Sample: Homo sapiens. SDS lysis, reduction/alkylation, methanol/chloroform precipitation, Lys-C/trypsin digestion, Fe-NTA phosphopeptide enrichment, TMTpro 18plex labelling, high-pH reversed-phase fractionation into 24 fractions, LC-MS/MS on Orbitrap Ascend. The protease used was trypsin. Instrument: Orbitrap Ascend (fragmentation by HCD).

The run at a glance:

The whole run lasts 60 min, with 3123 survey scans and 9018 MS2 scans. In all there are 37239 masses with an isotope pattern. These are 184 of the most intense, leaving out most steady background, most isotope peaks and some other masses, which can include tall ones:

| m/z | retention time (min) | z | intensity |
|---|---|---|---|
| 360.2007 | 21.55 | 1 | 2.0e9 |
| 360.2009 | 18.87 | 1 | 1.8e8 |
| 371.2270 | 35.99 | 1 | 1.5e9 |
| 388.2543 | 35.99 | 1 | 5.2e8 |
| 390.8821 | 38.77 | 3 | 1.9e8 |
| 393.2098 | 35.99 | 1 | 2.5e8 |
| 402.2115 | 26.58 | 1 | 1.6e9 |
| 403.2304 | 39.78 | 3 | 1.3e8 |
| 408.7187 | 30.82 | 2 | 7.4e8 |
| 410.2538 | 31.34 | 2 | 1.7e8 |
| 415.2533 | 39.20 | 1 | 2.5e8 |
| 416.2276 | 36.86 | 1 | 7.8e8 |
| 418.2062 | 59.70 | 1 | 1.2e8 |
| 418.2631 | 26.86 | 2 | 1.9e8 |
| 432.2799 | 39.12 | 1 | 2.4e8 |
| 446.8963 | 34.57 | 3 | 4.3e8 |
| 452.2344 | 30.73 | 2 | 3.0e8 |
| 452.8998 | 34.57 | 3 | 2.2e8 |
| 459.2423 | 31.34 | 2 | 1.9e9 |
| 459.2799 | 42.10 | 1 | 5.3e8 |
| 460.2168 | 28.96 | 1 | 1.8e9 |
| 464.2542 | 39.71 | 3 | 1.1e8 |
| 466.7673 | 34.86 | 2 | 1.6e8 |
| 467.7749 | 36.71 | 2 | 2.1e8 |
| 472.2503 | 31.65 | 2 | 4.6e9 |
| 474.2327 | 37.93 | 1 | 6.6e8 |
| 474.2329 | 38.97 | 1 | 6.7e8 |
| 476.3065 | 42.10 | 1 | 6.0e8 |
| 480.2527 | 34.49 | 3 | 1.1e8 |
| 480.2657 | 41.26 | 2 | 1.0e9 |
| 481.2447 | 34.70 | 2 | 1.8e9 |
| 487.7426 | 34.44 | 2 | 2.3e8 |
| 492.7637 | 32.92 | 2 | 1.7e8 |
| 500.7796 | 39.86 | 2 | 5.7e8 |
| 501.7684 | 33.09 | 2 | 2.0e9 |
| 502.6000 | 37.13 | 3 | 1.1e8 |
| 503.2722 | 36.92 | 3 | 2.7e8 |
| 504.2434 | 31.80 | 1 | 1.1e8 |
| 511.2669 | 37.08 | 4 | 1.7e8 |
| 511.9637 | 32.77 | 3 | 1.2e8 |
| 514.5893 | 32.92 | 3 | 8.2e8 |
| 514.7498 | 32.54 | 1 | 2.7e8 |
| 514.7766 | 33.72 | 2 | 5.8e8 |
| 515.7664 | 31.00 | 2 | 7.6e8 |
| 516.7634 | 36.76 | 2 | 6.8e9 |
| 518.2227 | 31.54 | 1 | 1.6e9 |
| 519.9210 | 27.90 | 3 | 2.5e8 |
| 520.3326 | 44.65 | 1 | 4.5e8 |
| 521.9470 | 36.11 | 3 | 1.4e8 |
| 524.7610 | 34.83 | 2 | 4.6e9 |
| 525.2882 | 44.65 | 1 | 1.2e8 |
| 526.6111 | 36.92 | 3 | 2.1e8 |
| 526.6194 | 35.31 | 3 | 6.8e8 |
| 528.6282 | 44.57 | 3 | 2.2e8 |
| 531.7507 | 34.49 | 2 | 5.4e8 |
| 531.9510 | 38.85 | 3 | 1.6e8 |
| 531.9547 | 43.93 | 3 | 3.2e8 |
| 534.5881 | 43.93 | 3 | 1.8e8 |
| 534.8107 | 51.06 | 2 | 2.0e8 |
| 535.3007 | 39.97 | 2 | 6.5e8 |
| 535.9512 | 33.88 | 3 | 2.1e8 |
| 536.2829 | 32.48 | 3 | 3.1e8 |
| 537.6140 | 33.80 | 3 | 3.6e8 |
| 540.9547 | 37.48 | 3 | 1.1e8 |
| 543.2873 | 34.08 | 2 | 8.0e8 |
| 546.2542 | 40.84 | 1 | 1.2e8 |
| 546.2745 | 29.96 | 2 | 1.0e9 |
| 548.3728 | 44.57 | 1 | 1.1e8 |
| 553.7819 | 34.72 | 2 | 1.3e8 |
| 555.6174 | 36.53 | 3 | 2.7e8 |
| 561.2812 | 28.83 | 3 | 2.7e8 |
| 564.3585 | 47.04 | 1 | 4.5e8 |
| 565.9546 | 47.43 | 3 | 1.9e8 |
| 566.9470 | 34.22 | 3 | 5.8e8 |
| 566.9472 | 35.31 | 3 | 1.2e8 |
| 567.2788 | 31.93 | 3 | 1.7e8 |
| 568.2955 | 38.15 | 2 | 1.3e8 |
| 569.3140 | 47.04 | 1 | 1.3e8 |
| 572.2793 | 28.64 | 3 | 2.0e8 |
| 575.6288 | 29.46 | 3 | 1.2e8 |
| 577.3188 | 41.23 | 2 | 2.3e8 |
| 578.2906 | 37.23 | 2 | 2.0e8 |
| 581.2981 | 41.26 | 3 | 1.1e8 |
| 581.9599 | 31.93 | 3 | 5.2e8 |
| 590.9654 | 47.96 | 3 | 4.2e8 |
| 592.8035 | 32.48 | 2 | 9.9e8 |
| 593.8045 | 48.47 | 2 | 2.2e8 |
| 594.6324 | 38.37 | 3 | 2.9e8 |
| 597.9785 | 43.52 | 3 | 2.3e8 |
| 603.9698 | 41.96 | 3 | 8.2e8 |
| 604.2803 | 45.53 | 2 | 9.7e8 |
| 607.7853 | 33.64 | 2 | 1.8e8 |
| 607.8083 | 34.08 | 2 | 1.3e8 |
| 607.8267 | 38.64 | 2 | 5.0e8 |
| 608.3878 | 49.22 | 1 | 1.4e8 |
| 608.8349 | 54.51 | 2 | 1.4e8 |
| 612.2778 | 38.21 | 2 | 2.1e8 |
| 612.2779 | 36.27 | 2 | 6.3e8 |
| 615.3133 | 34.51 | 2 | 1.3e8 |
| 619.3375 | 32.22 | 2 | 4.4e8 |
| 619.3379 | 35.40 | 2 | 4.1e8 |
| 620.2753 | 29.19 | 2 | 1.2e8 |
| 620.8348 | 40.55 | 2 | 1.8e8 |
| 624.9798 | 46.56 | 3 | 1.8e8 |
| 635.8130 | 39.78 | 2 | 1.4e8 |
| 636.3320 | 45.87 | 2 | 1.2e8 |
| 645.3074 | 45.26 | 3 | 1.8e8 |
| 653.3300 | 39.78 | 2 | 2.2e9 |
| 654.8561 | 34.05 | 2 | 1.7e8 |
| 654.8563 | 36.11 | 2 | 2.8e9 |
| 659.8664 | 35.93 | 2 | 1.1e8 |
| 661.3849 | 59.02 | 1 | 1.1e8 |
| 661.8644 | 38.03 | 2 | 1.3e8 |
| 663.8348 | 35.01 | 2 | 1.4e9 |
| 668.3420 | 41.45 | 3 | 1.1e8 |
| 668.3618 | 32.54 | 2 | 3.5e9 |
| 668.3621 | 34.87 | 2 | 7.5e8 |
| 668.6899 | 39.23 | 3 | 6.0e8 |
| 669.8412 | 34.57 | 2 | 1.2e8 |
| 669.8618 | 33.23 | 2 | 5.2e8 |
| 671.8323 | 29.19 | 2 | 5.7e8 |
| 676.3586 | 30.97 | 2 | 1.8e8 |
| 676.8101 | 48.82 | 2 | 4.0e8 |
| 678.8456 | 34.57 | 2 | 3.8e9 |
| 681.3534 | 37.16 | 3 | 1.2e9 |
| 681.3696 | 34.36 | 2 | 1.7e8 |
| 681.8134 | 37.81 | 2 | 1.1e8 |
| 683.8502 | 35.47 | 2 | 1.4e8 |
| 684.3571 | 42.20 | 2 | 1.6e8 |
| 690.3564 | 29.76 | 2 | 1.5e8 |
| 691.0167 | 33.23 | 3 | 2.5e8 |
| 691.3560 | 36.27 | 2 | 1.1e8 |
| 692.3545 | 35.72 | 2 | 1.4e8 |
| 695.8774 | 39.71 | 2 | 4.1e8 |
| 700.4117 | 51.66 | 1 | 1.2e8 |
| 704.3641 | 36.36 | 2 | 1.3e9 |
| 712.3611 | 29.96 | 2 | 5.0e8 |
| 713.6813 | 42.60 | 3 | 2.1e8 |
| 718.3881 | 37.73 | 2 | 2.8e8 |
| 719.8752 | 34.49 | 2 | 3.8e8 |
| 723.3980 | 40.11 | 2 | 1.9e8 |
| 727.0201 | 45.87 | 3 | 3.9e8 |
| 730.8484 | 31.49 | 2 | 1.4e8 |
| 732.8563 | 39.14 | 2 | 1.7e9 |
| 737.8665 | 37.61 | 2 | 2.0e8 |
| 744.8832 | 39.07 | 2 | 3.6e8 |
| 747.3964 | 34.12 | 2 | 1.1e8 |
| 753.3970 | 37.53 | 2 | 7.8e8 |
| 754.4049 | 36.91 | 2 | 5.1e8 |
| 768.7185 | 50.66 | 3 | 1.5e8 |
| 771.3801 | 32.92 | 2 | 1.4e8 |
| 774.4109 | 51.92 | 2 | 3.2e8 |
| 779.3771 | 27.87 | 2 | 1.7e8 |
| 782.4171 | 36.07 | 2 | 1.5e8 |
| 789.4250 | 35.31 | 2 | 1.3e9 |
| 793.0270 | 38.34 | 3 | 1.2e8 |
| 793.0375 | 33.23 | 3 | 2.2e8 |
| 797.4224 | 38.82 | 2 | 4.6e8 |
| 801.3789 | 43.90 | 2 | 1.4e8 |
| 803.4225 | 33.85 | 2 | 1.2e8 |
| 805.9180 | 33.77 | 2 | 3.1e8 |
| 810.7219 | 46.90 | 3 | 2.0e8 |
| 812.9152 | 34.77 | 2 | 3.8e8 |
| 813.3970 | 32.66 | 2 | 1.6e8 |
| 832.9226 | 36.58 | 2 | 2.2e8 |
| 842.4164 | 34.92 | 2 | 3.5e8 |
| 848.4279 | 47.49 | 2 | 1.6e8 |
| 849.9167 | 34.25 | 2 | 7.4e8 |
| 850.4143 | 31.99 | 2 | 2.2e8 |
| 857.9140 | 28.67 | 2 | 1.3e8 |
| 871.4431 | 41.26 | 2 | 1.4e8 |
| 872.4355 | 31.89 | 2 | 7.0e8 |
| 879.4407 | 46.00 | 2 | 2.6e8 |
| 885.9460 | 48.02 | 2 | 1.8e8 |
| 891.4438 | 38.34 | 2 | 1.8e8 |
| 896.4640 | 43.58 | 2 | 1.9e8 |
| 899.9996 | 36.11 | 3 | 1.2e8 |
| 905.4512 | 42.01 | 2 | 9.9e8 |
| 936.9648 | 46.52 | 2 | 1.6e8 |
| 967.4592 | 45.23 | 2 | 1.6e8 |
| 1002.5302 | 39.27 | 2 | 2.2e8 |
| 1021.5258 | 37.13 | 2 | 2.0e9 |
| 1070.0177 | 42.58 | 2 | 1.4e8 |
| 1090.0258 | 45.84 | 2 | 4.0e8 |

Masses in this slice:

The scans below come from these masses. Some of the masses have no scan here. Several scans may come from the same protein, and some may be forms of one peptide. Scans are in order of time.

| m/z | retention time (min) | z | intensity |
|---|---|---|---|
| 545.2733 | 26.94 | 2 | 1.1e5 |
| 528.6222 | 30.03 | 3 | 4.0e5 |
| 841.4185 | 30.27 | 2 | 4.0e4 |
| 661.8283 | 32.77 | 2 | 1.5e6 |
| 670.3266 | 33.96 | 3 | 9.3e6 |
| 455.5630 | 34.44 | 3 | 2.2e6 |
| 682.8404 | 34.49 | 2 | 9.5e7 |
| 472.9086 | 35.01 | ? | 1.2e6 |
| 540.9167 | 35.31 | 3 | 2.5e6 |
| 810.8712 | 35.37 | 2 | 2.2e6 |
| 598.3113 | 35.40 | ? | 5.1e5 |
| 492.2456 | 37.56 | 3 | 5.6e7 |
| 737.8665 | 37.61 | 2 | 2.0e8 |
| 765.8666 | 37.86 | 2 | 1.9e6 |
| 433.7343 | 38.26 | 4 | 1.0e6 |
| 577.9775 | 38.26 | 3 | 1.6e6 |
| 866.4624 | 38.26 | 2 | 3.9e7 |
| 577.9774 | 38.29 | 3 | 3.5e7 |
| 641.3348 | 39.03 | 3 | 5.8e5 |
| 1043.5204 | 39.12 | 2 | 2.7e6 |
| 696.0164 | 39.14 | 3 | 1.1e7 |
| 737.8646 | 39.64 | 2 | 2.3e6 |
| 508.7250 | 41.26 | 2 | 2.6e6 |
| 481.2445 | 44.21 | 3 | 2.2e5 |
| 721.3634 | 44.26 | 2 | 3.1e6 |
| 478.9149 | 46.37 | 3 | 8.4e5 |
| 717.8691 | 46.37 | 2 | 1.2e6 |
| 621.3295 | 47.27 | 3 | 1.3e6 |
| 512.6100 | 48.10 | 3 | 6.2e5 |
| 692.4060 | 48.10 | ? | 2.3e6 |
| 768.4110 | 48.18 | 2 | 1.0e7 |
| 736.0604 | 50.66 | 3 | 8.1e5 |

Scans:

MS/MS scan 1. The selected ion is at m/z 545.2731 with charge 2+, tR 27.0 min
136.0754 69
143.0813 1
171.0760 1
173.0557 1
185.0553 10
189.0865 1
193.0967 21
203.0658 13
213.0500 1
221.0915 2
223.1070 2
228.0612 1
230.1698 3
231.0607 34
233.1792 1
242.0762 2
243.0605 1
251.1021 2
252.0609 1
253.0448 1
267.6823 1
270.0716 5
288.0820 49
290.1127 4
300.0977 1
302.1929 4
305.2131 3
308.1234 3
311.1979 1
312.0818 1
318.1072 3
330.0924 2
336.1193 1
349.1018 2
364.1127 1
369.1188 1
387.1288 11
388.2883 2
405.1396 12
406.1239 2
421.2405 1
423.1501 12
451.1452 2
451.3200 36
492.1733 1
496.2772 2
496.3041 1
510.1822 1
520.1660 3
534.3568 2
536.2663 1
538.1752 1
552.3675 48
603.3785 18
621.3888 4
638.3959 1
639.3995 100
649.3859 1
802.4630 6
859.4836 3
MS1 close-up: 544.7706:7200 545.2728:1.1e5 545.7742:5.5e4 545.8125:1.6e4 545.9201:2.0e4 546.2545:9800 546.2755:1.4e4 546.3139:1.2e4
Assignments: 451.3200 y1, 552.3675 y2, 639.3995 y3, 802.4630 y4, 859.4836 y5, 231.0607 b2, 288.0820 b3, 451.1452 b4, 538.1752 b5, 534.3568 y2-18, 621.3888 y3-18, 421.2405 y5-18^2, 213.0500 b2-18, 270.0716 b3-18, 520.1660 b5-18, 203.0658 a2, 423.1501 a4, 510.1822 a5, 536.2663 precursor-18^2, 171.0760 ST-18 internal, 173.0557 DG internal, 189.0865 ST internal, 193.0967 GY-28 internal, 221.0915 GY internal, 223.1070 YS-28 internal, 251.1021 YS internal, 290.1127 GYS-18 internal, 308.1234 GYS internal, 336.1193 DGY internal, 136.0754 immonium Y, 305.2131 tag ion
Best match: DDGYSTK(+304.21)
Conf.: very high
Could also be: none
Protein: RNA-binding motif protein, X chromosome (RBMX, P38159) (or a close relative)

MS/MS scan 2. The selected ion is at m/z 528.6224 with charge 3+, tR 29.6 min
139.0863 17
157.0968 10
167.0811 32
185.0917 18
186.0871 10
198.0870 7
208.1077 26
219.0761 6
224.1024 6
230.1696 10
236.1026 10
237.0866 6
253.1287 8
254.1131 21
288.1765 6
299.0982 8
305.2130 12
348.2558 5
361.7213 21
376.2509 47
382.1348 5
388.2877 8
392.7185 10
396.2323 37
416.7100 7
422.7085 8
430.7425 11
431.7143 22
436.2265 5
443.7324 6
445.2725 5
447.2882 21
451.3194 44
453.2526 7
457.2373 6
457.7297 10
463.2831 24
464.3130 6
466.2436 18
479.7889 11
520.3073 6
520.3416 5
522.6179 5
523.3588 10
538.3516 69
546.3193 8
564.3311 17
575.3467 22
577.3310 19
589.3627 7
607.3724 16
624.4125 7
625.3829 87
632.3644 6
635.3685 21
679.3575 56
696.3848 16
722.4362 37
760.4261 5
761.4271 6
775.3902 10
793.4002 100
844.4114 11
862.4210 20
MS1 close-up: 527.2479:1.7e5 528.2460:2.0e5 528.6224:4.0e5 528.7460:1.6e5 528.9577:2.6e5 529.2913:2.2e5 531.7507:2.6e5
Assignments: 451.3194 y1, 538.3516 y2, 625.3829 y3, 722.4362 y4, 361.7213 y4^2, 396.2323 y5^2, 453.2526 y6^2, 376.2509 b1, 463.2831 b2, 564.3311 b3, 679.3575 b4, 793.4002 b5, 862.4210 b6, 520.3416 y2-18, 607.3724 y3-18, 445.2725 b2-18, 546.3193 b3-18, 775.3902 b5-18, 844.4114 b6-18, 348.2558 a1, 522.6179 precursor-18^3, 139.0863 S(-18.01)P-28 internal, 157.0968 PS-28 internal, 167.0811 S(-18.01)P internal, 185.0917 PS internal, 236.1026 S(-18.01)PS-18 internal, 254.1131 S(-18.01)PS internal, 299.0982 DNS(-18.01) internal, 305.2130 tag ion
Best match: (+304.21)-ASTDNS(-18.01)PSSK(+304.21)
Conf.: high
Could also be: none
Protein: Neuromodulin (GAP43, P17677)

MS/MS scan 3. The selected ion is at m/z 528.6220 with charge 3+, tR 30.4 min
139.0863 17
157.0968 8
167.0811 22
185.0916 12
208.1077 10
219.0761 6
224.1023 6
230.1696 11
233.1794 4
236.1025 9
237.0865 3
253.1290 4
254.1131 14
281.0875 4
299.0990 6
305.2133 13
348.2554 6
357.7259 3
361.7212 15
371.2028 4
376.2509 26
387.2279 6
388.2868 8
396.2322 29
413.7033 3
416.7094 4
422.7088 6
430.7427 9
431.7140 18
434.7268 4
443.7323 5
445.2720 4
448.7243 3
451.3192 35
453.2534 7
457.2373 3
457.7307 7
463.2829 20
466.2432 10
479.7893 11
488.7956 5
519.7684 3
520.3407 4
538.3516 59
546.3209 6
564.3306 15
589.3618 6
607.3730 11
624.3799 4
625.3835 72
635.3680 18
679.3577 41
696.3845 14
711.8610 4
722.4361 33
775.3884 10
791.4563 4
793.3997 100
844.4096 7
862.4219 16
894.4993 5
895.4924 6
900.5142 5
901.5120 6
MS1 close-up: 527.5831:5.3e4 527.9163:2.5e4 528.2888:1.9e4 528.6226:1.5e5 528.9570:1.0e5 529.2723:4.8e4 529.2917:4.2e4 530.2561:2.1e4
The same precursor as scan 2. Recurring here: scan 2's b6, y1, y2, y3, y4, y4^2, y5^2 and y6^2.
Assignments: 451.3192 y1, 538.3516 y2, 625.3835 y3, 722.4361 y4, 361.7212 y4^2, 791.4563 y5, 396.2322 y5^2, 453.2534 y6^2, 376.2509 b1, 463.2829 b2, 564.3306 b3, 679.3577 b4, 793.3997 b5, 862.4219 b6, 520.3407 y2-18, 607.3730 y3-18, 387.2279 y5-18^2, 445.2720 b2-18, 546.3209 b3-18, 775.3884 b5-18, 844.4096 b6-18, 348.2554 a1, 139.0863 S(-18.01)P-28 internal, 157.0968 PS-28 internal, 167.0811 S(-18.01)P internal, 185.0916 PS internal, 236.1025 S(-18.01)PS-18 internal, 254.1131 S(-18.01)PS internal, 281.0875 DNS(-18.01)-18 internal, 299.0990 DNS(-18.01) internal, 305.2133 tag ion
Best match: (+304.21)-ASTDNS(-18.01)PSSK(+304.21)
Conf.: high
Could also be: none
Protein: Neuromodulin (GAP43, P17677)

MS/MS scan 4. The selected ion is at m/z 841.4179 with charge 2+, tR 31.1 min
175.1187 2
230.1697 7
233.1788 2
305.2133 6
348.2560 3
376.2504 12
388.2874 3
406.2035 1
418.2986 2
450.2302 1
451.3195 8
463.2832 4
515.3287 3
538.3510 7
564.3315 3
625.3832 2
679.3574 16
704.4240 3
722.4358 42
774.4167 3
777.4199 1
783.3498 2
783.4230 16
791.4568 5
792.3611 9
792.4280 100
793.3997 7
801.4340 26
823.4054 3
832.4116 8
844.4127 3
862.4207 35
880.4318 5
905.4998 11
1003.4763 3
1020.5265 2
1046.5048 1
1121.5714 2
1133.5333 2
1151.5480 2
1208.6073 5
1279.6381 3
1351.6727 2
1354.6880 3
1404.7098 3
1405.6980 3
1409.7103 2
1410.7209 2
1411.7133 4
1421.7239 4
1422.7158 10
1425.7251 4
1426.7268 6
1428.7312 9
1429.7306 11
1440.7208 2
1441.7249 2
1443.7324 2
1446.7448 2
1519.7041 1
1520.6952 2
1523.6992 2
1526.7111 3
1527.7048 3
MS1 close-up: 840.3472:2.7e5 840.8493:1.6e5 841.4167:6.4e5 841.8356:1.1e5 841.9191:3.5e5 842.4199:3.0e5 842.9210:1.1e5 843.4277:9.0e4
Against scan 2, the neutral mass is about 97.98 Da heavier. Shared peaks include scan 2's b2, b3, b4, b5, y1, y2, y3 and y4.
Assignments: 451.3195 y1, 538.3510 y2, 625.3832 y3, 722.4358 y4, 1003.4763 y6, 376.2504 b1, 463.2832 b2, 564.3315 b3, 679.3574 b4, 793.3997 b5, 704.4240 y4-18, 791.4568 y5-98, 905.4998 y6-98, 1020.5265 y7-98, 1121.5714 y8-98, 1208.6073 y9-98, 862.4207 b6-98, 1046.5048 b8-98, 1133.5333 b9-98, 348.2560 a1, 792.4280 precursor-98^2, 832.4116 precursor-18^2, 305.2133 tag ion
Best match: (+304.21)-ASTDNS(+79.97)PSSK(+304.21)
Conf.: very high
Could also be: none
Protein: Neuromodulin (GAP43, P17677)

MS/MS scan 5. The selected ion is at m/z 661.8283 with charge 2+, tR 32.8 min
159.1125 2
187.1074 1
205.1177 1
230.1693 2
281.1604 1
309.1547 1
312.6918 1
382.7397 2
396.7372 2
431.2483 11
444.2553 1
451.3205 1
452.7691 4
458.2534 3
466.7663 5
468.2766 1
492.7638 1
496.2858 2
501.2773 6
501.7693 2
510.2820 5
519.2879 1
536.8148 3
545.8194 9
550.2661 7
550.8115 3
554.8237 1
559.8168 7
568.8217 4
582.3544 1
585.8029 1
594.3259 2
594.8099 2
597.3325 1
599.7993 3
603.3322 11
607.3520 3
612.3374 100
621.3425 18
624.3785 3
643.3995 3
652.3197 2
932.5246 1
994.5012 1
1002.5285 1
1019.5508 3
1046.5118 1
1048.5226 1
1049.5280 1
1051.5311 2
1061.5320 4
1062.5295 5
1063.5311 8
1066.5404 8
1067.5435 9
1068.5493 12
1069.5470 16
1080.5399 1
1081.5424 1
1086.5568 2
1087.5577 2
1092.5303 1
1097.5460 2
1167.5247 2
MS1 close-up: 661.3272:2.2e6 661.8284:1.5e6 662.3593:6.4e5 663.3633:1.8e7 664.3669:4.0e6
Assignments: -
Best match: unidentified

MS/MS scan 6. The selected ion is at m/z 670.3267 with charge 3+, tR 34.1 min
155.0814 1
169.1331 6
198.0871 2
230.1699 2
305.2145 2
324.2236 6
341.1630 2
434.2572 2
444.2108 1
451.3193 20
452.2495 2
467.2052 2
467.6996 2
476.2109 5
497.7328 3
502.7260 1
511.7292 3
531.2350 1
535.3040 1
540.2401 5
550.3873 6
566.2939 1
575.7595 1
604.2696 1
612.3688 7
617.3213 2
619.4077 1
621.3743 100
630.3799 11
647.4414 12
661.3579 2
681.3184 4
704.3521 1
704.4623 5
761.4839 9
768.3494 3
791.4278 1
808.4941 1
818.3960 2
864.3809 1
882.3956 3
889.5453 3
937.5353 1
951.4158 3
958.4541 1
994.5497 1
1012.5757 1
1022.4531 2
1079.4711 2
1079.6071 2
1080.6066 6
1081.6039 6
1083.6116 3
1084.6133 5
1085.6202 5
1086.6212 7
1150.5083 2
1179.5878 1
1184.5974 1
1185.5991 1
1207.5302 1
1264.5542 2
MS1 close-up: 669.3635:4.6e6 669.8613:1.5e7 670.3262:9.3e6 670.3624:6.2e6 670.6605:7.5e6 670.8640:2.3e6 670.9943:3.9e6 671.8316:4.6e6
Assignments: 451.3193 y1, 550.3873 y2, 647.4414 y3, 324.2236 y3^2, 704.4623 y4, 761.4839 y5, 889.5453 y7, 452.2495 b1, 566.2939 b2, 681.3184 b3, 768.3494 b4, 882.3956 b5, 617.3213 b3-64, 704.3521 b4-64, 818.3960 b5-64, 864.3809 b5-18, 951.4158 b6-98, 1022.4531 b7-98, 1079.4711 b8-98, 1150.5083 b9-98, 1207.5302 b10-98, 1264.5542 b11-98, 305.2145 tag ion
Best match: (+304.21)-M(+15.99)NDSNS(+79.97)AGAGGPVK(+304.21)
Conf.: very high
Could also be: none
Protein: Ras-related protein Rab-8B (RAB8B, Q92930)

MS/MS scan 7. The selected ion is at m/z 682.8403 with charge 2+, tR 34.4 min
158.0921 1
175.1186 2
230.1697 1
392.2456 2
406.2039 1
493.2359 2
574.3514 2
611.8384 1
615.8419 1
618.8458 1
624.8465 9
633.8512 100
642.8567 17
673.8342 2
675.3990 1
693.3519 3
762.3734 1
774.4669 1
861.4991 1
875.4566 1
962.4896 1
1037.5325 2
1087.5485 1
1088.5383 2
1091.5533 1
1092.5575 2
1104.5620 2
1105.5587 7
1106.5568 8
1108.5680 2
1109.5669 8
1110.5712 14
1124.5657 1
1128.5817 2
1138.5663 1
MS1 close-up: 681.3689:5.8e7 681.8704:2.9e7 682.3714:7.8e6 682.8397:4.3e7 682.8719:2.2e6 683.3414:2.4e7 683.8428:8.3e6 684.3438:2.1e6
Assignments: 175.1186 y1, 406.2039 y4, 493.2359 y5, 693.3519 y7, 392.2456 b1, 158.0921 y1-17, 762.3734 y8-98, 875.4566 y9-98, 574.3514 b3-98, 675.3990 b4-98, 774.4669 b5-98, 861.4991 b6-98, 633.8512 precursor-98^2, 673.8342 precursor-18^2
Best match: (+304.21)-SIS(+79.97)TVSSGSR
Conf.: very high
Could also be: none
Protein: Protein sprouty homolog 2 (SPRY2, O43597)

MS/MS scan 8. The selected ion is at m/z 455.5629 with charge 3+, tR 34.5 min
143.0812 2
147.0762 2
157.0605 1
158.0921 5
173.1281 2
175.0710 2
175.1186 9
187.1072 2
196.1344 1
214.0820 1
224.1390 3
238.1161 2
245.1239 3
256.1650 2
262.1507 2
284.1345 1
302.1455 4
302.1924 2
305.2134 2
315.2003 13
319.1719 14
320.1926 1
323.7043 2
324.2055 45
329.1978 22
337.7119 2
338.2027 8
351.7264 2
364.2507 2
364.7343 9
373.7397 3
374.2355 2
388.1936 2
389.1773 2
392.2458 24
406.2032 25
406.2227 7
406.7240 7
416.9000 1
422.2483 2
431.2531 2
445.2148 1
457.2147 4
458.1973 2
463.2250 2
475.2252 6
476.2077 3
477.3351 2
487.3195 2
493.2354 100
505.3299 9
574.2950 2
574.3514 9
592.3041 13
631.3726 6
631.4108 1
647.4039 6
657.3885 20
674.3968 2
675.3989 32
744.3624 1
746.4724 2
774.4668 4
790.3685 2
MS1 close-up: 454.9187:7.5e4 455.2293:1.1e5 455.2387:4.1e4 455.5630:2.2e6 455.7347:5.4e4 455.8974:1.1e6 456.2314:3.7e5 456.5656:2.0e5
The same neutral mass as scan 7, at another charge and at about the same time. Shared peaks include that scan's b1, y1, y4 and y5.
Assignments: 175.1186 y1, 262.1507 y2, 319.1719 y3, 406.2032 y4, 493.2354 y5, 592.3041 y6, 392.2458 b1, 505.3299 b2, 158.0921 y1-17, 245.1239 y2-17, 302.1455 y3-17, 388.1936 y4-18, 389.1773 y4-17, 475.2252 y5-18, 476.2077 y5-17, 238.1161 y5-18^2, 574.2950 y6-18, 487.3195 b2-18, 574.3514 b3-98, 675.3989 b4-98, 774.4668 b5-98, 364.2507 a1, 477.3351 a2, 147.0762 SS-28 internal, 157.0605 SS-18 internal, 175.0710 SS internal, 187.1072 VS internal, 305.2134 tag ion
Best match: (+304.21)-SIS(+79.97)TVSSGSR
Conf.: high
Could also be: (+304.21)-SIST(+79.97)VSSGSR [very low]
Protein: Protein sprouty homolog 2 (SPRY2, O43597)

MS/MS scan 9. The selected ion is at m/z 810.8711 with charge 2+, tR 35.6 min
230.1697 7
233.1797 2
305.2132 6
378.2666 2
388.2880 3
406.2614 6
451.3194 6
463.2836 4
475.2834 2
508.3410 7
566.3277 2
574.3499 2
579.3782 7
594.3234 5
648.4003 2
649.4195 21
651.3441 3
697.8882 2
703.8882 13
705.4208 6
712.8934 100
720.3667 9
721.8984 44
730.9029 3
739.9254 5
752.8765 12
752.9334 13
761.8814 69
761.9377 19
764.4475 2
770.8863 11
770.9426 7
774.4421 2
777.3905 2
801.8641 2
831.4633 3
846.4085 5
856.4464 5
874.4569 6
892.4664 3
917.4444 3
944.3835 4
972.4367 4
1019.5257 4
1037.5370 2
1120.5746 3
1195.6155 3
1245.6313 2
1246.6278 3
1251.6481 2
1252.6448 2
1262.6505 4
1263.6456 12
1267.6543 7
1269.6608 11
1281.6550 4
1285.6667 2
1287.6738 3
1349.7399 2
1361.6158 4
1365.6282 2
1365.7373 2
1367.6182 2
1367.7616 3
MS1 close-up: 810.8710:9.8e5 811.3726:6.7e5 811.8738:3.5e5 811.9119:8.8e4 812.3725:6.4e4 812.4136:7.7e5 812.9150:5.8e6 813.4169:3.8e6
Assignments: 451.3194 y1, 508.3410 y2, 579.3782 y3, 406.2614 b1, 463.2836 b2, 594.3234 b3, 651.3441 b4, 648.4003 y4-98, 705.4208 y5-98, 720.3667 b5-98, 777.3905 b6-98, 944.3835 b7-98, 378.2666 a1, 566.3277 a3, 761.8814 precursor-98^2, 801.8641 precursor-18^2, 305.2132 tag ion
Best match: (+304.21)-TGMGS(+79.97)GS(+79.97)AGK(+304.21)
Conf.: very high
Could also be: none
Protein: C2 domain-containing protein 5 (C2CD5, Q86YS7)

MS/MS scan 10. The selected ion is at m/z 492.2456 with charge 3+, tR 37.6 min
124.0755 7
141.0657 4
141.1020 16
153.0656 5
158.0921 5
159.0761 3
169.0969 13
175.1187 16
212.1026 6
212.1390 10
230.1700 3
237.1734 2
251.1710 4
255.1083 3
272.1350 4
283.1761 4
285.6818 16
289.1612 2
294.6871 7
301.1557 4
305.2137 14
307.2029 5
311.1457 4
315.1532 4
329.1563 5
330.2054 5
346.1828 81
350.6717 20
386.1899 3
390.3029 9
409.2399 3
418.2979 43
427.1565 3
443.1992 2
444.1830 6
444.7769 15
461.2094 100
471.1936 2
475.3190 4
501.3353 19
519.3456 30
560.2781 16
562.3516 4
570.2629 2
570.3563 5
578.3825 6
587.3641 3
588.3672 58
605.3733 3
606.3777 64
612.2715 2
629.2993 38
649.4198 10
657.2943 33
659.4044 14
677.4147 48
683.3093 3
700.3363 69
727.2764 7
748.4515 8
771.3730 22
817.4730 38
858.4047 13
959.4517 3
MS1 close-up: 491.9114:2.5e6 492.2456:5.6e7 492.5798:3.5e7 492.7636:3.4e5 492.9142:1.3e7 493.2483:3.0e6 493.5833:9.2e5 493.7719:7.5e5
Assignments: 175.1187 y1, 289.1612 y2, 346.1828 y3, 461.2094 y4, 560.2781 y5, 727.2764 y6, 418.2979 b1, 519.3456 b2, 606.3777 b3, 677.4147 b4, 748.4515 b5, 158.0921 y1-17, 272.1350 y2-17, 329.1563 y3-17, 443.1992 y4-18, 444.1830 y4-17, 629.2993 y6-98, 315.1532 y6-98^2, 700.3363 y7-98, 350.6717 y7-98^2, 771.3730 y8-98, 386.1899 y8-98^2, 858.4047 y9-98, 959.4517 y10-98, 501.3353 b2-18, 588.3672 b3-18, 659.4044 b4-18, 817.4730 b6-98, 390.3029 a1, 578.3825 a3, 649.4198 a4, 141.0657 SA-18 internal, 159.0761 SA internal, 305.2137 tag ion
Best match: (+304.21)-LTSAAS(+79.97)VDGNR
Conf.: very high
Could also be: none
Protein: Protein NDRG2 (NDRG2, Q9UN36)

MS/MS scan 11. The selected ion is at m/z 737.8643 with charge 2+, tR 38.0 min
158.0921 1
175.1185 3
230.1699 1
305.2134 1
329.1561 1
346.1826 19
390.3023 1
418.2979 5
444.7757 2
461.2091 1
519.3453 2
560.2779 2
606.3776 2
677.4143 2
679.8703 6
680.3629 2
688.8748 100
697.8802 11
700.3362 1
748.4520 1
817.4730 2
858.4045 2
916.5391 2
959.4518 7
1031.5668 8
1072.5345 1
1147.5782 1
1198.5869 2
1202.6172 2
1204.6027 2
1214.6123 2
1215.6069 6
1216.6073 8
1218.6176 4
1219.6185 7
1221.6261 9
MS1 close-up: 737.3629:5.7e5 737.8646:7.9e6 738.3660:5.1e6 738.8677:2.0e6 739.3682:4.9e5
Same neutral mass as scan 10, at another charge and at about the same time. The peaks in common include scan 10's b2, b3, b4, b5, y1, y3, y4 and y5.
Assignments: 175.1185 y1, 346.1826 y3, 461.2091 y4, 560.2779 y5, 418.2979 b1, 519.3453 b2, 606.3776 b3, 677.4143 b4, 748.4520 b5, 158.0921 y1-17, 329.1561 y3-17, 700.3362 y7-98, 858.4045 y9-98, 959.4518 y10-98, 817.4730 b6-98, 916.5391 b7-98, 1031.5668 b8-98, 390.3023 a1, 688.8748 precursor-98^2, 305.2134 tag ion
Best match: (+304.21)-LTSAAS(+79.97)VDGNR
Conf.: very high
Could also be: none
Protein: Protein NDRG2 (NDRG2, Q9UN36)

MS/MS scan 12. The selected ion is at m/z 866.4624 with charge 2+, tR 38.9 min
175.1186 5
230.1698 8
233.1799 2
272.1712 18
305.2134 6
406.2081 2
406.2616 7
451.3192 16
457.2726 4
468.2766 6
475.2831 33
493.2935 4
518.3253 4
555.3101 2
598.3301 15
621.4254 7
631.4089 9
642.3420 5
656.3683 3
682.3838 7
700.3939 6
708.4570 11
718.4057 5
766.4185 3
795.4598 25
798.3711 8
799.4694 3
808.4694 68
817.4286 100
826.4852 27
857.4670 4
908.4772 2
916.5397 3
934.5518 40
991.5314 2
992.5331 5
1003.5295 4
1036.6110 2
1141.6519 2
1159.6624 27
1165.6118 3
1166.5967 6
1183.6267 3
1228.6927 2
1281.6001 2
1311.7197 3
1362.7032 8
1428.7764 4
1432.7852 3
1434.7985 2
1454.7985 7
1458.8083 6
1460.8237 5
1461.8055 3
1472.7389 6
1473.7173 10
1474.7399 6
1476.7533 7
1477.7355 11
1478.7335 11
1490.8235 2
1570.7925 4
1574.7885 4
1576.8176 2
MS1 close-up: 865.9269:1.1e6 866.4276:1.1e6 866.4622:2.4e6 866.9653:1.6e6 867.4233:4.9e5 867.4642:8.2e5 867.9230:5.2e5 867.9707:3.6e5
Assignments: 451.3192 y1, 621.4254 y3, 708.4570 y4, 934.5518 y6, 1159.6624 y8, 406.2616 b1, 798.3711 b4, 1281.6001 b9, 916.5397 y6-18, 1141.6519 y8-18, 1228.6927 y9-98, 475.2831 b2-98, 700.3939 b4-98, 1183.6267 b9-98, 305.2134 tag ion
Best match: (+304.21)-TS(+79.97)PQPESGIK(+304.21)
Conf.: very high
Could also be: none
Protein: RILP-like protein 1 (RILPL1, Q5EBL4)

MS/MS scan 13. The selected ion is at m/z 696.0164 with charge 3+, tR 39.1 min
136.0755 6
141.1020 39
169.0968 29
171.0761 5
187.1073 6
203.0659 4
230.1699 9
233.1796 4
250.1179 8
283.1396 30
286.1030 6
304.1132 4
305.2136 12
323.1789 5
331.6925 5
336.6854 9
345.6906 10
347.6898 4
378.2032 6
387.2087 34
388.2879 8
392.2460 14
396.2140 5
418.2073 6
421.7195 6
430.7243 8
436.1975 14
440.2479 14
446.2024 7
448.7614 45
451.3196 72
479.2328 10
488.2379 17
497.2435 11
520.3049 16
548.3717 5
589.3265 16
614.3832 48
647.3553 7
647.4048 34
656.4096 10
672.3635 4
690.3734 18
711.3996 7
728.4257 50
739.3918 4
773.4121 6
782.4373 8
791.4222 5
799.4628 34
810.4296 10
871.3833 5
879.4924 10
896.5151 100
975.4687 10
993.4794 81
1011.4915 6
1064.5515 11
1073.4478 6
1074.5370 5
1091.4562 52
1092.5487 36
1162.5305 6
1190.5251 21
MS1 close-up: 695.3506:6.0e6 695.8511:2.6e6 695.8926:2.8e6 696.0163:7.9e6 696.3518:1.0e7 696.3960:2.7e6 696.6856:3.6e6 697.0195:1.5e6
Assignments: 451.3196 y1, 614.3832 y2, 728.4257 y3, 799.4628 y4, 896.5151 y5, 448.7614 y5^2, 392.2460 b1, 520.3049 b2, 1091.4562 b7, 1190.5251 b8, 711.3996 y3-17, 782.4373 y4-17, 879.4924 y5-17, 440.2479 y5-17^2, 589.3265 b3-98, 690.3734 b4-98, 791.4222 b5-98, 871.3833 b5-18, 993.4794 b7-98, 1073.4478 b7-18, 1092.5487 b8-98, 1162.5305 a8, 141.1020 PA-28 internal, 169.0968 PA internal, 203.0659 SD internal, 283.1396 PAN internal, 286.1030 TSD-18 internal, 304.1132 TSD internal, 446.2024 PANY internal, 136.0755 immonium Y, 305.2136 tag ion
Best match: (+304.21)-SQS(+79.97)TTSDVPANYK(+304.21)
Conf.: high
Could also be: (+304.21)-SQST(+79.97)TSDVPANYK(+304.21) [very low]
Protein: TBC1 domain family member 22B (TBC1D22B, Q9NU19)

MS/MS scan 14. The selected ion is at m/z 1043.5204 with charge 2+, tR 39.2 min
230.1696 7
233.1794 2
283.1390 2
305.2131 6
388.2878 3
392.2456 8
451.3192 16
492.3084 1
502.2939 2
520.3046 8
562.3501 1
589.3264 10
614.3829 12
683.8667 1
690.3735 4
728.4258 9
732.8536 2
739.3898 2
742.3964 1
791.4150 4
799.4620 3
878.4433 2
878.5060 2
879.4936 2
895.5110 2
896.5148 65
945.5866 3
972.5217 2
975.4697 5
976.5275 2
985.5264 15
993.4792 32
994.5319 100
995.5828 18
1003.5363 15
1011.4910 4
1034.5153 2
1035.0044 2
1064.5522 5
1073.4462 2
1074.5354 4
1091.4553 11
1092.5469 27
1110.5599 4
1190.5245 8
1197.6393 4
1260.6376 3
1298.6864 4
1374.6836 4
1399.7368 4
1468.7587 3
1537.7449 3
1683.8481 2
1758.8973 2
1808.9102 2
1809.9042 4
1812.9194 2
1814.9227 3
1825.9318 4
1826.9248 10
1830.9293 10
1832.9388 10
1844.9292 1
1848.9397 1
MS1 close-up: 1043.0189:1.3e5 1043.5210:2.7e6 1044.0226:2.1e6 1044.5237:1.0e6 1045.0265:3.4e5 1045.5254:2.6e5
Same neutral mass as scan 13, in a different charge state and at about the same time. Shared peaks include that scan's b2, b7, b8, y1, y2, y3, y4 and y5.
Assignments: 451.3192 y1, 614.3829 y2, 728.4258 y3, 799.4620 y4, 896.5148 y5, 995.5828 y6, 1197.6393 y8, 1298.6864 y9, 1399.7368 y10, 392.2456 b1, 520.3046 b2, 1091.4553 b7, 1190.5245 b8, 879.4936 y5-17, 1468.7587 y11-98, 502.2939 b2-18, 589.3264 b3-98, 690.3735 b4-98, 791.4150 b5-98, 993.4792 b7-98, 1073.4462 b7-18, 1092.5469 b8-98, 1260.6376 b10-98, 1374.6836 b11-98, 1537.7449 b12-98, 492.3084 a2, 994.5319 precursor-98^2, 1034.5153 precursor-18^2, 1035.0044 precursor-17^2, 283.1390 PAN internal, 305.2131 tag ion
Best match: (+304.21)-SQS(+79.97)TTSDVPANYK(+304.21)
Conf.: very high
Could also be: none
Protein: TBC1 domain family member 22B (TBC1D22B, Q9NU19)

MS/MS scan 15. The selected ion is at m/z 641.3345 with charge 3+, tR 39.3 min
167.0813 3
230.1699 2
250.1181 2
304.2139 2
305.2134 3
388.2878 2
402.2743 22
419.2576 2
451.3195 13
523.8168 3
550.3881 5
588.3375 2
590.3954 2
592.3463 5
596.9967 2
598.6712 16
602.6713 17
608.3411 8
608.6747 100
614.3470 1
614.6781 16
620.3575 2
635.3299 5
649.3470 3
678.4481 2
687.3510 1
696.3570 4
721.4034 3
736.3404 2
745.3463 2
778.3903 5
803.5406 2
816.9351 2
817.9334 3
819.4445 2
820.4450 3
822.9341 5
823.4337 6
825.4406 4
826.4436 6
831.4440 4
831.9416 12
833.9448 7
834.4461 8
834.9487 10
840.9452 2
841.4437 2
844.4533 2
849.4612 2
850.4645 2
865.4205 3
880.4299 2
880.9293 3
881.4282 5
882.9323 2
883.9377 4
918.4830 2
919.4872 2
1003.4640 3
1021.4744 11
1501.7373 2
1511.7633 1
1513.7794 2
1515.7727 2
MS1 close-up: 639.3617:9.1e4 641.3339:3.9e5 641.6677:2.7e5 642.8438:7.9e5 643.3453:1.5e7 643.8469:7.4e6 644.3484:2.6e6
Assignments: 451.3195 y1, 304.2139 y2^2, 803.5406 y4, 402.2743 y4^2, 419.2576 b1, 649.3470 b3, 778.3903 b4, 865.4205 b5, 736.3404 b10^2, 590.3954 y2-17, 523.8168 y7-98^2, 588.3375 y8-98^2, 1021.4744 b7-98, 687.3510 b10-98^2, 608.6747 precursor-98^3, 635.3299 precursor-18^3, 305.2134 tag ion
Best match: (+304.21)-NTEESSS(+79.97)PVRK(+304.21)
Conf.: moderate
Could also be: (+304.21)-NTEESS(+79.97)SPVRK(+304.21) [very low]
Protein: Zinc finger CCCH domain-containing protein 13 (ZC3H13, Q5T200)

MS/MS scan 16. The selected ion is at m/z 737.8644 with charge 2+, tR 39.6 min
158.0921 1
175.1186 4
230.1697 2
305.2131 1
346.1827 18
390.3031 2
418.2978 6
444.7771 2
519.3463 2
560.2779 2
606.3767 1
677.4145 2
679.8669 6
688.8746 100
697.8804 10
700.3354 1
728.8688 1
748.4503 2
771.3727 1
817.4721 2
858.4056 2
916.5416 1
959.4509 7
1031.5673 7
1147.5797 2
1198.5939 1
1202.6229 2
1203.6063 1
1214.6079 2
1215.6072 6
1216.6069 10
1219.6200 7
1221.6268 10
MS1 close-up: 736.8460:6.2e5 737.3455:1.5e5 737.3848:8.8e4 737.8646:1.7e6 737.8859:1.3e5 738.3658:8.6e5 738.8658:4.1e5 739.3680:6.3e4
The same precursor as scan 11, but 2 min later. The peaks in common include scan 11's b1, b2, b3, b4, b5, y1, y3 and y5.
Assignments: 175.1186 y1, 346.1827 y3, 560.2779 y5, 418.2978 b1, 519.3463 b2, 606.3767 b3, 677.4145 b4, 748.4503 b5, 158.0921 y1-17, 700.3354 y7-98, 771.3727 y8-98, 858.4056 y9-98, 959.4509 y10-98, 817.4721 b6-98, 916.5416 b7-98, 1031.5673 b8-98, 1202.6229 b10-98, 390.3031 a1, 688.8746 precursor-98^2, 305.2131 tag ion
Best match: (+304.21)-LTSAAS(+79.97)VDGNR
Conf.: very high
Could also be: none
Protein: Protein NDRG2 (NDRG2, Q9UN36)

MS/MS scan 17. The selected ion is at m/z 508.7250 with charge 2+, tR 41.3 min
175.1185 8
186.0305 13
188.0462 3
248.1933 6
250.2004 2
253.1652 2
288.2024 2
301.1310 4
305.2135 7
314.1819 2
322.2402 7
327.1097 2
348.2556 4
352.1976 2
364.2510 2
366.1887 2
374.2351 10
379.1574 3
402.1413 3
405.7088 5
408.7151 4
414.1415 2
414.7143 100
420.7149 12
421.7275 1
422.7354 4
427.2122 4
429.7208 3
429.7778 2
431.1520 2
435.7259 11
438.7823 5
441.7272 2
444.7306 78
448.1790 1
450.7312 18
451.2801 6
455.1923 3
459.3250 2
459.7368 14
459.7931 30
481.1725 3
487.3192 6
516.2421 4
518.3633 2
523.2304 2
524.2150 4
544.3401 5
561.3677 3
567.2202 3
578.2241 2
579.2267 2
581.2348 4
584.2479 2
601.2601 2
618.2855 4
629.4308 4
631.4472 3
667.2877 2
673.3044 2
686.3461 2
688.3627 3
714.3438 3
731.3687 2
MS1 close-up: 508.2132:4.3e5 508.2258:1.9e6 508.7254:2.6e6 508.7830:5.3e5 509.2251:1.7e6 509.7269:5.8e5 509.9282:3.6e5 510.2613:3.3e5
Assignments: -
Best match: no confident match

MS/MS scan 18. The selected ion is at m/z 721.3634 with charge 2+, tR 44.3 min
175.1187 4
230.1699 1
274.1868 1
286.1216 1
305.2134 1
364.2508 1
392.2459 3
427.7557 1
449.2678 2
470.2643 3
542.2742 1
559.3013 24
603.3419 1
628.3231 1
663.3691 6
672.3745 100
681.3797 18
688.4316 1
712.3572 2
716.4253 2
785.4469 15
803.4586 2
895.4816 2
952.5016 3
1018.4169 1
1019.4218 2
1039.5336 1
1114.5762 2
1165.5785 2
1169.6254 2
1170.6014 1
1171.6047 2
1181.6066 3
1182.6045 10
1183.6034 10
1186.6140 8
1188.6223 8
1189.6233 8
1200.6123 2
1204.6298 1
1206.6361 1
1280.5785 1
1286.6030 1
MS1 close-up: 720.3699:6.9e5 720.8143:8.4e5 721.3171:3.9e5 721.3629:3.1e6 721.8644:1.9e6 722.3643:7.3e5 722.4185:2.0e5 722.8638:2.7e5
Assignments: 175.1187 y1, 274.1868 y2, 559.3013 y5, 392.2459 b1, 449.2678 b2, 603.3419 b4, 716.4253 b5, 542.2742 y5-17, 628.3231 y6-98, 895.4816 y9-98, 952.5016 y10-98, 785.4469 b6-98, 1169.6254 b10-98, 364.2508 a1, 688.4316 a5, 672.3745 precursor-98^2, 712.3572 precursor-18^2, 286.1216 PGM internal, 305.2134 tag ion
Best match: (+304.21)-SGPGLS(+79.97)PGMVR
Conf.: very high
Could also be: none
Protein: Filamin-A (FLNA, P21333)

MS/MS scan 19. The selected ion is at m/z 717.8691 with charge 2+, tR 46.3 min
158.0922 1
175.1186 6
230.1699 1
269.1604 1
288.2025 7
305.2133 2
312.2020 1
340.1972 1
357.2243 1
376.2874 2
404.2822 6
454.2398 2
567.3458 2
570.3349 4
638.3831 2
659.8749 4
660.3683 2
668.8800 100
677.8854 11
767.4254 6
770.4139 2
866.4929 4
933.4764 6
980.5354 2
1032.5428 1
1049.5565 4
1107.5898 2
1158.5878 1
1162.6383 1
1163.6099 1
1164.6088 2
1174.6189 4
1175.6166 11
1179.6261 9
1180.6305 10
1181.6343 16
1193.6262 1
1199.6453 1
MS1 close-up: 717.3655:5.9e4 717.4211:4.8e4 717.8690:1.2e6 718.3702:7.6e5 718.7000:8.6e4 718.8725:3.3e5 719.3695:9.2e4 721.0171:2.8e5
Assignments: 175.1186 y1, 288.2025 y2, 404.2822 b1, 567.3458 b2, 638.3831 b3, 767.4254 b4, 866.4929 b5, 980.5354 b6, 158.0922 y1-17, 357.2243 y3-98, 570.3349 y5-98, 770.4139 y7-98, 933.4764 y8-98, 1049.5565 b7-98, 1162.6383 b8-98, 376.2874 a1, 668.8800 precursor-98^2, 305.2133 tag ion
Best match: (+304.21)-VYAEVNS(+79.97)LR
Conf.: very high
Could also be: none
Protein: Casein kinase II subunit alpha' (CSNK2A2, P19784)

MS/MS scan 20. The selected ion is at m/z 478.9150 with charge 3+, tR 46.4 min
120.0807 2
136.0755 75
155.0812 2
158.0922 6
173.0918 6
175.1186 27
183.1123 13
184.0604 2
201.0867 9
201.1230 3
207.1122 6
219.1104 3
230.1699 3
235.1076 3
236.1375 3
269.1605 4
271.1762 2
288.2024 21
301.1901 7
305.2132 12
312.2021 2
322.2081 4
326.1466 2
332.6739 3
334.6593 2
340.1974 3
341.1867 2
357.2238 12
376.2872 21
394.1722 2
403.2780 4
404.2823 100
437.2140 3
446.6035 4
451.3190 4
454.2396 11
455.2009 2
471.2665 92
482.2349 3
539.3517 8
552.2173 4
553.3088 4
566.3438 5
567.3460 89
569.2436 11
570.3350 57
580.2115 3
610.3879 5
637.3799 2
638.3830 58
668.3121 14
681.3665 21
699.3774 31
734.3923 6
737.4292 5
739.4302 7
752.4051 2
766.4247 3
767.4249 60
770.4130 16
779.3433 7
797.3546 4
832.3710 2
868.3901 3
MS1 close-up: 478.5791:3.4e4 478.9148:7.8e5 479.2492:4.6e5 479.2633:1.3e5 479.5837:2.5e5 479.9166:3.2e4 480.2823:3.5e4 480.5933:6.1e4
Same neutral mass as scan 19, at another charge and at about the same time. The peaks in common include scan 19's b1, b2, b3, b4, y1 and y2.
Assignments: 175.1186 y1, 288.2024 y2, 455.2009 y3, 569.2436 y4, 668.3121 y5, 334.6593 y5^2, 797.3546 y6, 868.3901 y7, 404.2823 b1, 567.3460 b2, 638.3830 b3, 767.4249 b4, 158.0922 y1-17, 271.1762 y2-17, 357.2238 y3-98, 471.2665 y4-98, 552.2173 y4-17, 236.1375 y4-98^2, 570.3350 y5-98, 326.1466 y5-17^2, 699.3774 y6-98, 779.3433 y6-18, 770.4130 y7-98, 376.2872 a1, 539.3517 a2, 610.3879 a3, 739.4302 a4, 173.0918 AE-28 internal, 201.0867 AE internal, 207.1122 YA-28 internal, 235.1076 YA internal, 136.0755 immonium Y, 305.2132 tag ion
Best match: (+304.21)-VYAEVNS(+79.97)LR
Conf.: very high
Could also be: none
Protein: Casein kinase II subunit alpha' (CSNK2A2, P19784)

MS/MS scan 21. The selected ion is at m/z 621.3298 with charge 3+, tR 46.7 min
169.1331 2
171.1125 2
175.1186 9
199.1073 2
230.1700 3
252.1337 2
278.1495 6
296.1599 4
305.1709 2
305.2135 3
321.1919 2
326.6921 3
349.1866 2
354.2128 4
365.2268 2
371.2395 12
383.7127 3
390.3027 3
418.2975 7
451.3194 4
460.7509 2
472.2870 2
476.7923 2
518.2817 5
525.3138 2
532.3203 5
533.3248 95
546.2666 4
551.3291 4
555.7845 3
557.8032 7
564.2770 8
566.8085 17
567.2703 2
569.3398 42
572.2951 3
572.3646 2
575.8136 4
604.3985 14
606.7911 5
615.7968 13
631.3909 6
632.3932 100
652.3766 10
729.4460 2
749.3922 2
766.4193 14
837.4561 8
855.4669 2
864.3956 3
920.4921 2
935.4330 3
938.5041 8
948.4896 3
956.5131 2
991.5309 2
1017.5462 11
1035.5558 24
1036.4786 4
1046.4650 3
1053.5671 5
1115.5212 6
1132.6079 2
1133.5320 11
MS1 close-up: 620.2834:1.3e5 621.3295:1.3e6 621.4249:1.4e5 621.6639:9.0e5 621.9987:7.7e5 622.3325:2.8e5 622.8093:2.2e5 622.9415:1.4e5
Assignments: 175.1186 y1, 371.2395 y3, 472.2870 y4, 569.3398 y5, 864.3956 y7, 935.4330 y8, 1036.4786 y9, 1133.5320 y10, 567.2703 y10^2, 615.7968 y11^2, 418.2975 b1, 533.3248 b2, 632.3932 b3, 729.4460 b4, 354.2128 y3-17, 551.3291 y5-18, 652.3766 y6-98, 326.6921 y6-98^2, 766.4193 y7-98, 383.7127 y7-98^2, 837.4561 y8-98, 938.5041 y9-98, 1035.5558 y10-98, 1115.5212 y10-18, 518.2817 y10-98^2, 1132.6079 y11-98, 566.8085 y11-98^2, 606.7911 y11-18^2, 390.3027 a1, 604.3985 a3, 171.1125 PT-28 internal, 199.1073 PT internal, 278.1495 PPT-18 internal, 296.1599 PPT internal, 305.2135 tag ion
Best match: (+304.21)-IDVPPTANT(+79.97)PTPVR
Conf.: very high
Could also be: none
Protein: Arf-GAP with GTPase, ANK repeat and PH domain-containing protein 1 (AGAP1, Q9UPQ3)

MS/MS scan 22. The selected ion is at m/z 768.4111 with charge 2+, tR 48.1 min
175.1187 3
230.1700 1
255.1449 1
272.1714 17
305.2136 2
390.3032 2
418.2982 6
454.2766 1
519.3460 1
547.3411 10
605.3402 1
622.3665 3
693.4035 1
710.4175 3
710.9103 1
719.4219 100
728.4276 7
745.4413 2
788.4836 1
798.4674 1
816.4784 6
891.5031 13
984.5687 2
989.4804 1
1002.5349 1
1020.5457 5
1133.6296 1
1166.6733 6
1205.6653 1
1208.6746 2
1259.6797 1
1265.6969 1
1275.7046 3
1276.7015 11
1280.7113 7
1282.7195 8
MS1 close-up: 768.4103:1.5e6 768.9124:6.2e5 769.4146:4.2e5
Assignments: 175.1187 y1, 272.1714 y2, 989.4804 y9, 418.2982 b1, 547.3411 b2, 745.4413 b4, 816.4784 b5, 984.5687 b7, 255.1449 y2-17, 454.2766 y4-98, 622.3665 y6-98, 693.4035 y7-98, 891.5031 y9-98, 1020.5457 y10-98, 798.4674 b5-18, 1166.6733 b9-98, 390.3032 a1, 519.3460 a2, 788.4836 a5, 719.4219 precursor-98^2, 305.2136 tag ion
Best match: (+304.21)-LEPTAPALS(+79.97)PR
Conf.: very high
Could also be: none
Protein: LIM domain-containing protein ajuba (AJUBA, Q96IF1)

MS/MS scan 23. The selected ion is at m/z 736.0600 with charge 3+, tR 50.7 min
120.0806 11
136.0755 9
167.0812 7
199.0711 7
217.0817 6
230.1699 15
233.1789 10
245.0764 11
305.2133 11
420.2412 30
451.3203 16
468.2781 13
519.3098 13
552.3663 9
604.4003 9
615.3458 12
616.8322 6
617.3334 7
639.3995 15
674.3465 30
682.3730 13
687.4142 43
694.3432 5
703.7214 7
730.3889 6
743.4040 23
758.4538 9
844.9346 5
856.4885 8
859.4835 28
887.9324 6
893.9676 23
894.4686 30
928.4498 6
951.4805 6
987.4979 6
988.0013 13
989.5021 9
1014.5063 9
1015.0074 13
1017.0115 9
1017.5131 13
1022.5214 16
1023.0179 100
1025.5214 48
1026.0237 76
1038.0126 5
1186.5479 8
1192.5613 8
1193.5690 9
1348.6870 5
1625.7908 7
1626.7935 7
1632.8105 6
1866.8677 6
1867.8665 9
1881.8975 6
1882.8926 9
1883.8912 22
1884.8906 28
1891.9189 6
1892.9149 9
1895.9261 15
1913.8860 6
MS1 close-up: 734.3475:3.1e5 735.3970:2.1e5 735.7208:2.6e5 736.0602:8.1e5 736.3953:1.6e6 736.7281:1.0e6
Against scan 1, the neutral mass is about 1116.63 Da heavier. The peaks in common include that scan's y1, y2, y3 and y5.
Assignments: 451.3203 y1, 552.3663 y2, 639.3995 y3, 859.4835 y5, 893.9676 y13^2, 420.2412 b1, 519.3098 b2, 682.3730 b3, 616.8322 b8^2, 674.3465 b9^2, 694.3432 b10-17^2, 730.3889 precursor-17^3, 136.0755 immonium Y, 305.2133 tag ion, 617.3334 b8^2 iso1, 894.4686 y13^2 iso1
Best match: (+304.21)-DVYLS(-18.01)PRDDGYSTK(+304.21)
Conf.: moderate
Could also be: none
Protein: RNA-binding motif protein, X chromosome (RBMX, P38159) (or a close relative), if the peptide is right

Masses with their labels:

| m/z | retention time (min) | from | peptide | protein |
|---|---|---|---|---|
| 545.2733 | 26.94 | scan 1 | DDGYSTK(+304.21) | RBMX (or a close relative) |
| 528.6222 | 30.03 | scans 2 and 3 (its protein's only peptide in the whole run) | (+304.21)-ASTDNS(-18.01)PSSK(+304.21) | GAP43 (rests on one peptide) |
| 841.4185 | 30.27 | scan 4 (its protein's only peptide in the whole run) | (+304.21)-ASTDNS(+79.97)PSSK(+304.21) | GAP43 (rests on one peptide) |
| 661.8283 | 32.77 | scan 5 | unlabelled | - |
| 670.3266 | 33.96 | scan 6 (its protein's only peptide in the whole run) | (+304.21)-M(+15.99)NDSNS(+79.97)AGAGGPVK(+304.21) | RAB8B (rests on one peptide) |
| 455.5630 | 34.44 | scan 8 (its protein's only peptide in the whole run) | (+304.21)-SIS(+79.97)TVSSGSR (site uncertain) | SPRY2 (rests on one peptide) |
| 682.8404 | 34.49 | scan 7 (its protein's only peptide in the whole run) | (+304.21)-SIS(+79.97)TVSSGSR | SPRY2 (rests on one peptide) |
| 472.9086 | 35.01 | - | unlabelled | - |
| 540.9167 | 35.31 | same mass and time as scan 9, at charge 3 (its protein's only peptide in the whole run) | (+304.21)-TGMGS(+79.97)GS(+79.97)AGK(+304.21) | C2CD5 (rests on one peptide) |
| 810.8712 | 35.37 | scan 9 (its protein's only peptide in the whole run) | (+304.21)-TGMGS(+79.97)GS(+79.97)AGK(+304.21) | C2CD5 (rests on one peptide) |
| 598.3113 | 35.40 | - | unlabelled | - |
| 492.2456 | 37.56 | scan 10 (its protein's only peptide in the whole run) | (+304.21)-LTSAAS(+79.97)VDGNR | NDRG2 (rests on one peptide) |
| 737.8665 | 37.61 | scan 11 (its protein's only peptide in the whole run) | (+304.21)-LTSAAS(+79.97)VDGNR | NDRG2 (rests on one peptide) |
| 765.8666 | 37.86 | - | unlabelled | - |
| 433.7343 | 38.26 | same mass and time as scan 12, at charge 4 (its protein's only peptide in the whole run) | (+304.21)-TS(+79.97)PQPESGIK(+304.21) | RILPL1 (rests on one peptide) |
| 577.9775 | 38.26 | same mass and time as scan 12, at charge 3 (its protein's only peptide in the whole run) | (+304.21)-TS(+79.97)PQPESGIK(+304.21) | RILPL1 (rests on one peptide) |
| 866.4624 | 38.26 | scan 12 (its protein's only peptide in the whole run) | (+304.21)-TS(+79.97)PQPESGIK(+304.21) | RILPL1 (rests on one peptide) |
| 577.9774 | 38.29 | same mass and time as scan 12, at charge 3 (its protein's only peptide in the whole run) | (+304.21)-TS(+79.97)PQPESGIK(+304.21) | RILPL1 (rests on one peptide) |
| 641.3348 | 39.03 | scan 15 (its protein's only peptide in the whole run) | (+304.21)-NTEESSS(+79.97)PVRK(+304.21) (site uncertain) | ZC3H13 (rests on one peptide) |
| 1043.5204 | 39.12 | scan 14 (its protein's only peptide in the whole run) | (+304.21)-SQS(+79.97)TTSDVPANYK(+304.21) | TBC1D22B (rests on one peptide) |
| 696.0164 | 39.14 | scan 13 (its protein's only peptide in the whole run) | (+304.21)-SQS(+79.97)TTSDVPANYK(+304.21) (site uncertain) | TBC1D22B (rests on one peptide) |
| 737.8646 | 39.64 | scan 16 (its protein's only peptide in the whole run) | (+304.21)-LTSAAS(+79.97)VDGNR | NDRG2 (rests on one peptide) |
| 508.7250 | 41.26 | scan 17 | unlabelled | - |
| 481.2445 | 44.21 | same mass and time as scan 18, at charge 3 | (+304.21)-SGPGLS(+79.97)PGMVR | FLNA |
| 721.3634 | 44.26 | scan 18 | (+304.21)-SGPGLS(+79.97)PGMVR | FLNA |
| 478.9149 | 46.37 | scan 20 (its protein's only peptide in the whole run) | (+304.21)-VYAEVNS(+79.97)LR | CSNK2A2 (rests on one peptide) |
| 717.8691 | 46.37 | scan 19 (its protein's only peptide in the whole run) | (+304.21)-VYAEVNS(+79.97)LR | CSNK2A2 (rests on one peptide) |
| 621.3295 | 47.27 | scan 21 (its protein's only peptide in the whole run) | (+304.21)-IDVPPTANT(+79.97)PTPVR | AGAP1 (rests on one peptide) |
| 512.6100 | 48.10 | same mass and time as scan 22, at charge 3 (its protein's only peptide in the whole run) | (+304.21)-LEPTAPALS(+79.97)PR | AJUBA (rests on one peptide) |
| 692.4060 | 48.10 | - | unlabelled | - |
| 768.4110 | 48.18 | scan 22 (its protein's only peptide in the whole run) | (+304.21)-LEPTAPALS(+79.97)PR | AJUBA (rests on one peptide) |
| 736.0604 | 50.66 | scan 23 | (+304.21)-DVYLS(-18.01)PRDDGYSTK(+304.21) (uncertain) | RBMX (or a close relative), if the peptide is right |